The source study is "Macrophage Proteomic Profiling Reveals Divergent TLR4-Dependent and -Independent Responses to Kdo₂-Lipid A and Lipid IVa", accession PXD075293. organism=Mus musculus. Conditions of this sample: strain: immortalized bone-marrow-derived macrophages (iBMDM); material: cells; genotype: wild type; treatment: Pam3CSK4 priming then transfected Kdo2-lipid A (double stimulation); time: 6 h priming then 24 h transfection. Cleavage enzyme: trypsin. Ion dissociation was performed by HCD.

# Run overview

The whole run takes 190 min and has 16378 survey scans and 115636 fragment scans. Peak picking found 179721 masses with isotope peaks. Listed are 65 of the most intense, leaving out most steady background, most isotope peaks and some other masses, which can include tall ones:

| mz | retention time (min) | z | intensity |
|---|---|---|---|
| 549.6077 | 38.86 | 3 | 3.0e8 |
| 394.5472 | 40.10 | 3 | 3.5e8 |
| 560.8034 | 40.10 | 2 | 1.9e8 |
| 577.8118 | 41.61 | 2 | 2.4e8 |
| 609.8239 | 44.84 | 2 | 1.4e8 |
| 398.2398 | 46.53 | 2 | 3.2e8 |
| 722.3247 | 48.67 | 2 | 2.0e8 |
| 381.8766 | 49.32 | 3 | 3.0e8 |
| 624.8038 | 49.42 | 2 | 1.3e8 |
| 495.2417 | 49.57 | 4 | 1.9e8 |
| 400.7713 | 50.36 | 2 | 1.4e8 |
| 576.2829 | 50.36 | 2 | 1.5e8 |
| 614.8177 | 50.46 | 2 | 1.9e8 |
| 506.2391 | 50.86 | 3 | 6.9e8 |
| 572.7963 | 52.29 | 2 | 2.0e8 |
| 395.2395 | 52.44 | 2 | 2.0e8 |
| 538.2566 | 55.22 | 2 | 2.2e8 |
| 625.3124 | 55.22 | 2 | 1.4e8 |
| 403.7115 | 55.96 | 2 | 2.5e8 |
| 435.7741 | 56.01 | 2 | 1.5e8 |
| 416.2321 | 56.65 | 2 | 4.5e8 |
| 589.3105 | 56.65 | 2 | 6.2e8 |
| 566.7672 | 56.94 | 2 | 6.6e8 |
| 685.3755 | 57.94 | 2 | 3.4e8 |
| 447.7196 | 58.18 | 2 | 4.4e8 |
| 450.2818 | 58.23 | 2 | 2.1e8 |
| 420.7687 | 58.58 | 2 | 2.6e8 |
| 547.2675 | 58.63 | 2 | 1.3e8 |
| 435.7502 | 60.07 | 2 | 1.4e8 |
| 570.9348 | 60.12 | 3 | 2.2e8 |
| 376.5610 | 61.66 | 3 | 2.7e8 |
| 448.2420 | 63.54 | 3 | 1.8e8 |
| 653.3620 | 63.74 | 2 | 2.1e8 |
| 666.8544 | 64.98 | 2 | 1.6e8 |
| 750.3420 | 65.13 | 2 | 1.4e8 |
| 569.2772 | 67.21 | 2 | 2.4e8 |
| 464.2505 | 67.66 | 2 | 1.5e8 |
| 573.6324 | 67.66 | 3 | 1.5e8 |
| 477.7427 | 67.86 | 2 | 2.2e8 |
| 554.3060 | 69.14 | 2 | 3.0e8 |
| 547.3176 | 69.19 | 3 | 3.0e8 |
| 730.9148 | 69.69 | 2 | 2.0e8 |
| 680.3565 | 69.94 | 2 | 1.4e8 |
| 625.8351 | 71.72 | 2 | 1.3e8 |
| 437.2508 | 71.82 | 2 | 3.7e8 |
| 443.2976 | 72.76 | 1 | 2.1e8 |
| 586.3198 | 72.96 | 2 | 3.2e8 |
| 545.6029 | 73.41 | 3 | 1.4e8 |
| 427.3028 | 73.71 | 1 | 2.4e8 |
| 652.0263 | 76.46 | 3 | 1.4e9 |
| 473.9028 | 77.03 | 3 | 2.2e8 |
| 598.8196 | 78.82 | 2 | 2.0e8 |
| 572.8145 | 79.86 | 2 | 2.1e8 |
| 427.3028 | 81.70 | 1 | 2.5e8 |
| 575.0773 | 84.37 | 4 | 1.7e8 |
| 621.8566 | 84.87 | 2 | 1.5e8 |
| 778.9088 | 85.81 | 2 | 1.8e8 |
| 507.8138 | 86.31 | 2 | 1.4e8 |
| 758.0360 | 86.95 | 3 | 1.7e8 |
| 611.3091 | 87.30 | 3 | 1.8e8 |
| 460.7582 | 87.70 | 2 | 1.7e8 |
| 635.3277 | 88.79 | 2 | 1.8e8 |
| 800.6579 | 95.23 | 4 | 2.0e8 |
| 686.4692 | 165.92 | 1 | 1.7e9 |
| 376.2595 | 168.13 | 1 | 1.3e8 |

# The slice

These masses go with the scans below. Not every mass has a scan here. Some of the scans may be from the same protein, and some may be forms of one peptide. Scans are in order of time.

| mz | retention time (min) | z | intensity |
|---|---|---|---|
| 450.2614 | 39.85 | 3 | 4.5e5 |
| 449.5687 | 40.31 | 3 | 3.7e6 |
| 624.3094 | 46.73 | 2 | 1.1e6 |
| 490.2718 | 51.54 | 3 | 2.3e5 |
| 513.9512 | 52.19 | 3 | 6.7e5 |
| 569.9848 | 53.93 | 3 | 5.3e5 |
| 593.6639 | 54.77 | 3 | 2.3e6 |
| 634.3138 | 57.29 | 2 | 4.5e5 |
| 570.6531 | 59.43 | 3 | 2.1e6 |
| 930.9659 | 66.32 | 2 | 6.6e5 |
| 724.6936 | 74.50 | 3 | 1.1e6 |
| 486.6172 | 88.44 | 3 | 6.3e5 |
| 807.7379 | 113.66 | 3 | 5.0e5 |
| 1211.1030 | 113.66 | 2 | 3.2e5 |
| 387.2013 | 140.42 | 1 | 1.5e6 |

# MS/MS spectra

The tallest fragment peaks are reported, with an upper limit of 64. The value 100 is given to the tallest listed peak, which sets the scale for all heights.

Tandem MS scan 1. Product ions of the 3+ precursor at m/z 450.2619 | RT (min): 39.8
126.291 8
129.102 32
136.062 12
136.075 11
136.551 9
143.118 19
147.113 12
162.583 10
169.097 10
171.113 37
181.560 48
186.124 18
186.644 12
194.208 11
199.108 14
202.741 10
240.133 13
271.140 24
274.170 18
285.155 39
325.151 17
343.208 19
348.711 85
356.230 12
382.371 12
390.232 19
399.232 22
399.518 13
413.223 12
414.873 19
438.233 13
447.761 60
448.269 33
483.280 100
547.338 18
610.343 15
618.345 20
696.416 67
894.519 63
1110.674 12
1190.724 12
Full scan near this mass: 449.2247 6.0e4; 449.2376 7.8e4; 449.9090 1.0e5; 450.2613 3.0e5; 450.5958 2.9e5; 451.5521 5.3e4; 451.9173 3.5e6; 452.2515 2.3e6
Peaks accounted for: 343.208 y_3, 696.416 y_6, 348.711 y_6++, 399.232 y_7++, 894.519 y_8, 447.761 y_8++, 483.280 y_9++, 618.345 y_12++, 171.113 b_2, 285.155 b_3, 390.232 y_7-H2O++, 438.233 b_5-NH3, 143.118 a_2, 169.097 internal AP, 199.108 internal PT, 271.140 internal GNV
Proposed peptides:
#1 LGNVAPTPAK(cam)PAR: moderate
Source protein: Treacle protein (Tcof1, O08784), if the peptide is right

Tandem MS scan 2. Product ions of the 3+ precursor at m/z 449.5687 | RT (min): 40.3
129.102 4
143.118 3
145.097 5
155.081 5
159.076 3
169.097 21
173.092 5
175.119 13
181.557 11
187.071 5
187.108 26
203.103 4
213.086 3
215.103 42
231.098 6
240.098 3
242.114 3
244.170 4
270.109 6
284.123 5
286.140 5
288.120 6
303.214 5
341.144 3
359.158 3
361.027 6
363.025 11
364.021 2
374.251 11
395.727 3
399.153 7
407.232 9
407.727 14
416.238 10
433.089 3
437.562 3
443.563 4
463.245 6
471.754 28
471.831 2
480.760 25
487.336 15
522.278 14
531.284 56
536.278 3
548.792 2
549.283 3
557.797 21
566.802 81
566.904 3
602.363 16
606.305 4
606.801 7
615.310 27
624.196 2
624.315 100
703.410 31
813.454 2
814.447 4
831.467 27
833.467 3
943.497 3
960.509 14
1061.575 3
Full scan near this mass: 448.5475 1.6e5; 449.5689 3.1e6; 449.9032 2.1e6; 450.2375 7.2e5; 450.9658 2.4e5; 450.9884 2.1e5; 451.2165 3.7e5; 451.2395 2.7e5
Peaks accounted for: 175.119 y_1, 303.214 y_2, 374.251 y_3, 487.336 y_4, 244.170 y_4++, 602.363 y_5, 703.410 y_6, 831.467 y_7, 416.238 y_7++, 960.509 y_8, 480.760 y_8++, 531.284 y_9++, 566.802 y_10++, 624.315 y_11++, 215.103 b_2, 286.140 b_3, 813.454 y_7-H2O, 814.447 y_7-NH3, 407.232 y_7-H2O++, 407.727 y_7-NH3++, 471.754 y_8-H2O++, 522.278 y_9-H2O++, 557.797 y_10-H2O++, 615.310 y_11-H2O++, 187.108 a_2, 443.563 precursor-H2O+++, 145.097 internal AT-CO, 155.081 internal AT-H2O, 159.076 internal DA-CO, 173.092 internal AT, 187.071 internal DA, 203.103 internal TE-CO, 213.086 internal TE-H2O, 231.098 internal TE, 270.109 internal DAT-H2O, 288.120 internal DAT, 341.144 internal TEQ-H2O, 359.158 internal TEQ
Proposed peptides:
#1 VDATEQTDLAKR: very high
Source protein: Protein disulfide-isomerase A4 (Pdia4, P08003)

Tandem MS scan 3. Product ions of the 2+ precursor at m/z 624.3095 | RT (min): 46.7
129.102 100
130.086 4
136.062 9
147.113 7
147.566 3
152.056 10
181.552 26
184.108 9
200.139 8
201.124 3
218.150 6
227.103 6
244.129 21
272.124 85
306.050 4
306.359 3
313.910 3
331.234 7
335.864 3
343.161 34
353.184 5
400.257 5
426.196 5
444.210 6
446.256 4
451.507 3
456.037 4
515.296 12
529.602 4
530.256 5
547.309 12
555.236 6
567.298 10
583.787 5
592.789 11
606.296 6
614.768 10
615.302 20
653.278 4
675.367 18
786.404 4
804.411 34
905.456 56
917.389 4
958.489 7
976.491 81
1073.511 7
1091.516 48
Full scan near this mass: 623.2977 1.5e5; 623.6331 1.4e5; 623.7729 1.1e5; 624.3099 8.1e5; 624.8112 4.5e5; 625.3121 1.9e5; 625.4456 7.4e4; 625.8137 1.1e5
Peaks accounted for: 147.113 y_1, 218.150 y_2, 331.234 y_3, 446.256 y_4, 547.309 y_5, 675.367 y_6, 804.411 y_7, 905.456 y_8, 976.491 y_9, 1091.516 y_10, 272.124 b_2, 343.161 b_3, 444.210 b_4, 917.389 b_8, 130.086 y_1-NH3, 200.139 y_2-H2O, 201.124 y_2-NH3, 786.404 y_7-H2O, 958.489 y_9-H2O, 1073.511 y_10-H2O, 426.196 b_4-H2O, 555.236 b_5-H2O, 129.102 a_1, 244.129 a_2, 615.302 precursor-H2O++
Proposed peptides:
#1 (cam)-VDATEQTDLAK: moderate
Source protein: Protein disulfide-isomerase A4 (Pdia4, P08003), if the peptide is right

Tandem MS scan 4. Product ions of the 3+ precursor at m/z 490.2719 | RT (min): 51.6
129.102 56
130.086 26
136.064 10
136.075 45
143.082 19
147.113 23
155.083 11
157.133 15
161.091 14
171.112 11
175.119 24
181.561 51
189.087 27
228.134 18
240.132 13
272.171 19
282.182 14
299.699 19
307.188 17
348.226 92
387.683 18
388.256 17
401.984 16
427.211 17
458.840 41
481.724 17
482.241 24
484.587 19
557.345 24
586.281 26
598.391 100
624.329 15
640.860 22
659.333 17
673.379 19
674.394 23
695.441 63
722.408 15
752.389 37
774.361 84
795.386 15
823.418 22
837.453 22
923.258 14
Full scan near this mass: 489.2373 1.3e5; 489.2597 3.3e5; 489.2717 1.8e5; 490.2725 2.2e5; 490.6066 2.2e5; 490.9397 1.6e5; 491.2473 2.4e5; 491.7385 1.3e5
Peaks accounted for: 147.113 y_1, 388.256 y_4, 598.391 y_6, 299.699 y_6++, 695.441 y_7, 348.226 y_7++, 640.860 y_12++, 189.087 b_2, 659.333 b_6, 774.361 b_7, 387.683 b_7++, 129.102 y_1-H2O, 130.086 y_1-NH3, 161.091 a_2, 171.112 internal AV, 282.182 internal PIA
Proposed peptides:
#1 STLKDNDPPIAVAK: high
Source protein: Protein disulfide-isomerase A4 (Pdia4, P08003)

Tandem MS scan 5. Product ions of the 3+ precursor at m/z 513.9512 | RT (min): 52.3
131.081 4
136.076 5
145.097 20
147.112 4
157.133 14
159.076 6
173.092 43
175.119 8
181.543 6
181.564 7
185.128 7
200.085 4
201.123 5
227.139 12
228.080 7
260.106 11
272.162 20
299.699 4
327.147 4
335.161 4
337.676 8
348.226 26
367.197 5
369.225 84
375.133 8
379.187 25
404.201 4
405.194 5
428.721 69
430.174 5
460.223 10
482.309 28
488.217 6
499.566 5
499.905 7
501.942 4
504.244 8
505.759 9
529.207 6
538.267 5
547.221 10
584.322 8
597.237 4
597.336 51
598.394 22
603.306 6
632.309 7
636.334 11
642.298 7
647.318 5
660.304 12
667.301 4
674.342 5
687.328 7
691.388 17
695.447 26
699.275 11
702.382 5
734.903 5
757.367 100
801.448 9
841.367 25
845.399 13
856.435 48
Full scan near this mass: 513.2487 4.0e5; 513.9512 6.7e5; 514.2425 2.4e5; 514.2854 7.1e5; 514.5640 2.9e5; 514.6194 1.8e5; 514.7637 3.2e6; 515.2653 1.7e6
Relative to scan 4, the neutral mass is about 71.04 Da heavier. The peaks in common include that scan's y_1, y_6, y_6++, y_7 and y_7++. Shifted by that mass: that scan's b_7 to 845.399 (b_8 here).
Peaks accounted for: 147.112 y_1, 598.394 y_6, 299.699 y_6++, 695.447 y_7, 348.226 y_7++, 584.322 y_11++, 691.388 y_13++, 734.903 y_14++, 159.076 b_2, 845.399 b_8, 201.123 y_2-NH3, 603.306 b_12-H2O++, 131.081 a_2
Proposed peptides:
#1 ASTLKDNDPPIAVAK: moderate
Source protein: Protein disulfide-isomerase A4 (Pdia4, P08003), if the peptide is right

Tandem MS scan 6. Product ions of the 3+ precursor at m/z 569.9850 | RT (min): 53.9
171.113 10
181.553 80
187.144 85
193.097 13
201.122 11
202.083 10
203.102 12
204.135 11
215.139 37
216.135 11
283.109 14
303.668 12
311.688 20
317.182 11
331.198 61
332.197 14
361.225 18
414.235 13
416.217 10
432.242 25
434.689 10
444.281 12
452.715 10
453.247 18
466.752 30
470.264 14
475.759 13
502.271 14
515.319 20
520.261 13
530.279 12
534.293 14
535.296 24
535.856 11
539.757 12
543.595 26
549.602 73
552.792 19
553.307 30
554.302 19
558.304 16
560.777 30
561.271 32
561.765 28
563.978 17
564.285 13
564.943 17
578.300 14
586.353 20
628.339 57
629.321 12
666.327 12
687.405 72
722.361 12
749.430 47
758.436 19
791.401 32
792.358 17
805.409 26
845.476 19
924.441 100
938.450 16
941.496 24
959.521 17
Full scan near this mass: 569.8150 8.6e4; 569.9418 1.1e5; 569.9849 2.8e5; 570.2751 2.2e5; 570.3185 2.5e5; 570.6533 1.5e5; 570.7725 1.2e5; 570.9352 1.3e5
Peaks accounted for: 331.198 y_3, 444.281 y_4, 515.319 y_5, 586.353 y_6, 687.405 y_7, 758.436 y_8, 845.476 y_9, 959.521 y_10, 553.307 b_5, 749.430 b_7, 432.242 b_8++, 475.759 b_9++, 216.135 y_2-H2O, 414.235 y_9-H2O++, 941.496 y_10-H2O, 535.296 b_5-H2O, 466.752 b_9-H2O++, 502.271 b_10-H2O++, 552.792 b_11-H2O++, 171.113 a_2, 563.978 precursor-H2O+++
Proposed peptides:
#1 TPRPTPVNSATAALPSK: very high
Source protein: Treacle protein (Tcof1, O08784)

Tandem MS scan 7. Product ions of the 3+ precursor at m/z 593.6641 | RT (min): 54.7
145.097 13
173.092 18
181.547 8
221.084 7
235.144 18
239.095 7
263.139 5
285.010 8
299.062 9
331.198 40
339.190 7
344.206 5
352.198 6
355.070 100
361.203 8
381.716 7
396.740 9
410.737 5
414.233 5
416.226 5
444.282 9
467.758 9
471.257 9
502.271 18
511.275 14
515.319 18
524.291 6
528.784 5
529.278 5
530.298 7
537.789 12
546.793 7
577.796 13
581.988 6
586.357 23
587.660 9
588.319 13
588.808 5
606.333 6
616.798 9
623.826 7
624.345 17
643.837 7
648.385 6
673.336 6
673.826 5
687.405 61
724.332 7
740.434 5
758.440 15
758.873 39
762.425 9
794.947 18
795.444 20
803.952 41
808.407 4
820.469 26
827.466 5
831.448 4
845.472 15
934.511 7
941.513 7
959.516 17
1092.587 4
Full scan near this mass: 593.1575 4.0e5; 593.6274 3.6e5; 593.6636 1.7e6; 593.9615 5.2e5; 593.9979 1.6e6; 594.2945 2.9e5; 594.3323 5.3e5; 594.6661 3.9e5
Compared with scan 6, the neutral mass is about 71.04 Da heavier. Recurring here: that scan's y_3, y_4, y_5, y_6, y_7, y_8, y_9 and y_10. Shifted by that mass, divided by the ion's charge: scan 6's b_5 to 624.345 (b_6 here), b_7 to 820.469 (b_8 here), b_8++ to 467.758 (b_9++ here), b_9++ to 511.275 (b_10++ here).
Peaks accounted for: 331.198 y_3, 444.282 y_4, 515.319 y_5, 586.357 y_6, 687.405 y_7, 344.206 y_7++, 758.440 y_8, 845.472 y_9, 959.516 y_10, 803.952 y_16++, 173.092 b_2, 624.345 b_6, 361.203 b_7++, 820.469 b_8, 410.737 b_8++, 934.511 b_9, 467.758 b_9++, 511.275 b_10++, 1092.587 b_11, 546.793 b_11++, 740.434 y_8-H2O, 827.466 y_9-H2O, 414.233 y_9-H2O++, 941.513 y_10-H2O, 471.257 y_10-H2O++, 794.947 y_16-H2O++, 795.444 y_16-NH3++, 606.333 b_6-H2O, 352.198 b_7-H2O++, 502.271 b_10-H2O++, 537.789 b_11-H2O++, 588.808 b_12-NH3++, 623.826 b_13-H2O++, 145.097 a_2, 587.660 precursor-H2O+++, 648.385 internal PRPTPV
Proposed peptides:
#1 ATPRPTPVNSATAALPSK: very high
Source protein: Treacle protein (Tcof1, O08784)

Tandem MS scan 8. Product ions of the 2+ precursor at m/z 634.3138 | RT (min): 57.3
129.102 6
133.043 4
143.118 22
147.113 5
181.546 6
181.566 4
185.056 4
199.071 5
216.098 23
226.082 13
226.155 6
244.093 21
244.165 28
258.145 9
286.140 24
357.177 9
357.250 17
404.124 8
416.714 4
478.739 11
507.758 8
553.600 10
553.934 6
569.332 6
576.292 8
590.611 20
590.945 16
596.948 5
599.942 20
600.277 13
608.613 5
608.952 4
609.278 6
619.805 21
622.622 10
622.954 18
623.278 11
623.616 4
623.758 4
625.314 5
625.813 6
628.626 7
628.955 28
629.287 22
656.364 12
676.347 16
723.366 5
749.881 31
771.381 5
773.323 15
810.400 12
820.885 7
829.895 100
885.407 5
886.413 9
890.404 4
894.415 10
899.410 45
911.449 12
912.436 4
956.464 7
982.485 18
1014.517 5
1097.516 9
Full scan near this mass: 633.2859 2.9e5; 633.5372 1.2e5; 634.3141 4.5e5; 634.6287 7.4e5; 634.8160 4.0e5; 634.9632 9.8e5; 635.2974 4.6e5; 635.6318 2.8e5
Peaks accounted for: 147.113 y_1, 723.366 y_7, 810.400 y_8, 911.449 y_9, 982.485 y_10, 1097.516 y_11, 286.140 b_2, 357.177 b_3, 129.102 y_1-H2O, 894.415 y_9-NH3, 143.118 a_1, 258.145 a_2, 625.314 precursor-H2O++, 625.813 precursor-H2O++ isotope
Proposed peptides:
#1 (cam)-IDATSASM(ox)LASK: high
Source protein: Protein disulfide-isomerase A4 (Pdia4, P08003)

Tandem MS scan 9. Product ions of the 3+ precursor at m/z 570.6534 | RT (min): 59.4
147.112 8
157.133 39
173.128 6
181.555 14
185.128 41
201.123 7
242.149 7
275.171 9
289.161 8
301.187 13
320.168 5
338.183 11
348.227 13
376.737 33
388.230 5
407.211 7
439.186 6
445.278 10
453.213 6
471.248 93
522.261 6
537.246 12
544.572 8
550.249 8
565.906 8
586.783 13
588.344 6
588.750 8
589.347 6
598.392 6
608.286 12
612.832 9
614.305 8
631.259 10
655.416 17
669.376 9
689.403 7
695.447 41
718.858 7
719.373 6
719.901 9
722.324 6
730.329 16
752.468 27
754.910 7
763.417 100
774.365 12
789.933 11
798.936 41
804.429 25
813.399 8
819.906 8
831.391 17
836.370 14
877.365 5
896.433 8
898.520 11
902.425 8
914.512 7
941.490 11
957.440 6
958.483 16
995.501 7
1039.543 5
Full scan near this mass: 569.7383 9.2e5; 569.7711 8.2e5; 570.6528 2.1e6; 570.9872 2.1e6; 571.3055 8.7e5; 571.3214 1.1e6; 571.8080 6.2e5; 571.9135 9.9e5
Peaks accounted for: no assignments
Proposed peptides: not identified

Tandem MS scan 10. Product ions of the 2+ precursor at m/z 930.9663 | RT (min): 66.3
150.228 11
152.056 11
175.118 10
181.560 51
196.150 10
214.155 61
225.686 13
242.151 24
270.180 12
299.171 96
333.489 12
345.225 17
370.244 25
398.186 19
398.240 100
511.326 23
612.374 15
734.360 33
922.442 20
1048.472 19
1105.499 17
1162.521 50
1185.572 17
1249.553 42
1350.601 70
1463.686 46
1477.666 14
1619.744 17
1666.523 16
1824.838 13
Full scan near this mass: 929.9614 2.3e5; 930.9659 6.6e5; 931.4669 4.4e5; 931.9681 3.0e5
Peaks accounted for: 175.118 y_1, 345.225 y_3, 734.360 y_7, 1048.472 y_10, 1105.499 y_11, 1162.521 y_12, 1249.553 y_13, 1350.601 y_14, 1463.686 y_15, 242.151 b_2, 299.171 b_3, 398.240 b_4, 511.326 b_5, 612.374 b_6, 214.155 a_2, 370.244 a_4, 922.442 precursor-NH3++, 270.180 internal IGV
Proposed peptides:
#1 (cam)-AIGVLTSGGDAQGM(ox)NAAVR: moderate
Source protein: ATP-dependent 6-phosphofructokinase, platelet type (Pfkp, Q9WUA3) (or a close relative), if the peptide is right

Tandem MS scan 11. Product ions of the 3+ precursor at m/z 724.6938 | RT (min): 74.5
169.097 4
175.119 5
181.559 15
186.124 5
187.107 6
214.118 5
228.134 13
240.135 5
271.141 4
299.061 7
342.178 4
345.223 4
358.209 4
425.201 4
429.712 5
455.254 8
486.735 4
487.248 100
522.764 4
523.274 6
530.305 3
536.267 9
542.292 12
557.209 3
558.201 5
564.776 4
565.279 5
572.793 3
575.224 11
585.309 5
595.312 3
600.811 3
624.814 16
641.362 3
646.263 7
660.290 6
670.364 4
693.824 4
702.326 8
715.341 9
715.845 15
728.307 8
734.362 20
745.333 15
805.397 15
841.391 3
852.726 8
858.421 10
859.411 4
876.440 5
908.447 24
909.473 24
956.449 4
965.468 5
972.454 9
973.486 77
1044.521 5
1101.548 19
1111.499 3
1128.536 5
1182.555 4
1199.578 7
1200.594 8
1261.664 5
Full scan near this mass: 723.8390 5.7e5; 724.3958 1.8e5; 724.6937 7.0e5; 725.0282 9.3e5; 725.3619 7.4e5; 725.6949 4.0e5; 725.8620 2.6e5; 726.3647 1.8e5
Peaks accounted for: 175.119 y_1, 345.223 y_3, 530.305 y_5, 734.362 y_7, 805.397 y_8, 876.440 y_9, 973.486 y_10, 487.248 y_10++, 1044.521 y_11, 522.764 y_11++, 1101.548 y_12, 1200.594 y_13, 600.811 y_13++, 575.224 b_5, 646.263 b_6, 745.333 b_7, 858.421 b_8, 972.454 b_9, 1128.536 b_11, 1199.578 b_12, 670.364 y_7-CH4SO, 859.411 y_9-NH3, 956.449 y_10-NH3, 557.209 b_5-H2O, 558.201 b_5-NH3, 728.307 b_7-NH3, 841.391 b_8-NH3, 1111.499 b_11-NH3, 1182.555 b_12-NH3, 169.097 internal AP, 186.124 internal NV-CO, 214.118 internal NV, 228.134 internal IN, 240.135 internal APA, 271.141 internal NVG, 342.178 internal NVGA
Proposed peptides:
#1 SNC(cam)NVAVINVGAPAAGM(ox)NAAVR: very high
Source protein: ATP-dependent 6-phosphofructokinase, platelet type (Pfkp, Q9WUA3)

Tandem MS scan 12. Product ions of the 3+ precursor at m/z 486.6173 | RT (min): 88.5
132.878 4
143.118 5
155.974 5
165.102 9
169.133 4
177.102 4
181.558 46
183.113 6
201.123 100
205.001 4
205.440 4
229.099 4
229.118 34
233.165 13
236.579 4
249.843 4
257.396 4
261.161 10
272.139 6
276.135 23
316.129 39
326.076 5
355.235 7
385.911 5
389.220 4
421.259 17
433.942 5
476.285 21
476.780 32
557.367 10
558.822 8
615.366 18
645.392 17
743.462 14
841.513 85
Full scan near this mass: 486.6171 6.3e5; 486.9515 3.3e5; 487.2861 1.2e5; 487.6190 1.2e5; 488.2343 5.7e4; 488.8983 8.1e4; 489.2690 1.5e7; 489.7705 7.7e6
Peaks accounted for: 645.392 y_5, 841.513 y_7, 421.259 y_7++, 558.822 y_9++, 615.366 y_10++, 229.118 b_2, 476.285 y_8-H2O++, 476.780 y_8-NH3++, 201.123 a_2, 233.165 internal LF-CO, 261.161 internal LF, 276.135 internal FQ, 389.220 internal LFQ
Proposed peptides:
#1 DLLFQPVAELK(cam)K: very low
#2 DLLFQPVAE(cam)LKK: very low
Source protein: ATP-dependent 6-phosphofructokinase, platelet type (Pfkp, Q9WUA3), if the peptide is right

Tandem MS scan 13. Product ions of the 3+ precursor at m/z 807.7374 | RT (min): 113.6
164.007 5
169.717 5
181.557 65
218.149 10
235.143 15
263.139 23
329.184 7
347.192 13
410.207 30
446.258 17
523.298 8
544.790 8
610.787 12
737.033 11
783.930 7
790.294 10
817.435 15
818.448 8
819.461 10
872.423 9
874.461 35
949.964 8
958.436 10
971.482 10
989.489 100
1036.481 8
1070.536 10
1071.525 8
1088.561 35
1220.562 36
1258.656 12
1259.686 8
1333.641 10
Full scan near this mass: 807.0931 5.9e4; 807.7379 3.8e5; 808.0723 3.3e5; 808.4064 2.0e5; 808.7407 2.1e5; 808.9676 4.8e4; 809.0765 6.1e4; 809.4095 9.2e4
Peaks accounted for: 218.149 y_2, 347.192 y_3, 446.258 y_4, 817.435 y_8, 874.461 y_9, 989.489 y_10, 1088.561 y_11, 544.790 y_11++, 1258.656 y_13, 949.964 y_18++, 263.139 b_2, 410.207 b_3, 523.298 b_4, 872.423 b_7, 1220.562 b_10, 1333.641 b_11, 329.184 y_3-H2O, 971.482 y_10-H2O, 1070.536 y_11-H2O, 1071.525 y_11-NH3, 235.143 a_2
Proposed peptides:
#1 VYFIYEGYQGLVDGGSNIVEAK: very high
Source protein: ATP-dependent 6-phosphofructokinase, platelet type (Pfkp, Q9WUA3)

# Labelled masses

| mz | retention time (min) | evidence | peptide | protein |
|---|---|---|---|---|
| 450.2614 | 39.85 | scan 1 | LGNVAPTPAK(cam)PAR (uncertain) | Tcof1, if the peptide is right |
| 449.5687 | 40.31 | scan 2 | VDATEQTDLAKR | Pdia4 |
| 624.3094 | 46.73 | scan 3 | (cam)-VDATEQTDLAK (uncertain) | Pdia4, if the peptide is right |
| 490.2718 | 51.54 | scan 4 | STLKDNDPPIAVAK | Pdia4 |
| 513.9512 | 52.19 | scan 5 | ASTLKDNDPPIAVAK (uncertain) | Pdia4, if the peptide is right |
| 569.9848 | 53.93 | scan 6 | TPRPTPVNSATAALPSK | Tcof1 |
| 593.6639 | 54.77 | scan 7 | ATPRPTPVNSATAALPSK | Tcof1 |
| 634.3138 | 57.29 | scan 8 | (cam)-IDATSASM(ox)LASK | Pdia4 |
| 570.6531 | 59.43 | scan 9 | unknown | - |
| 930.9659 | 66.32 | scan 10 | (cam)-AIGVLTSGGDAQGM(ox)NAAVR (uncertain) | Pfkp (or a close relative), if the peptide is right |
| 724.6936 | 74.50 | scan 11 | SNC(cam)NVAVINVGAPAAGM(ox)NAAVR | Pfkp |
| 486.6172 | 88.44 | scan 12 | DLLFQPVAELK(cam)K (only a guess) | Pfkp, if the peptide is right |
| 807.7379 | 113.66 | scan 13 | VYFIYEGYQGLVDGGSNIVEAK | Pfkp |
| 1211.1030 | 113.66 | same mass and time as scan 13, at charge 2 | VYFIYEGYQGLVDGGSNIVEAK | Pfkp |
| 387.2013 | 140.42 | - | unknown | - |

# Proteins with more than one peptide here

- Scans 2, 4 and 8: 3 peptides of Protein disulfide-isomerase A4 (Pdia4, P08003). These scans cover residues 99-124 and 228-239 of its 638 residues. Scans 3 and 5 may belong here too.
- Scans 6 and 7: 2 peptides of Treacle protein (Tcof1, O08784). These scans cover residues 103-120 of its 1320 residues. Scan 1 may belong here too.
- Scans 11 and 13: 2 peptides of ATP-dependent 6-phosphofructokinase, platelet type (Pfkp, Q9WUA3). These scans cover residues 56-77 and 408-429 of its 784 residues. Scans 10 and 12 may belong here too.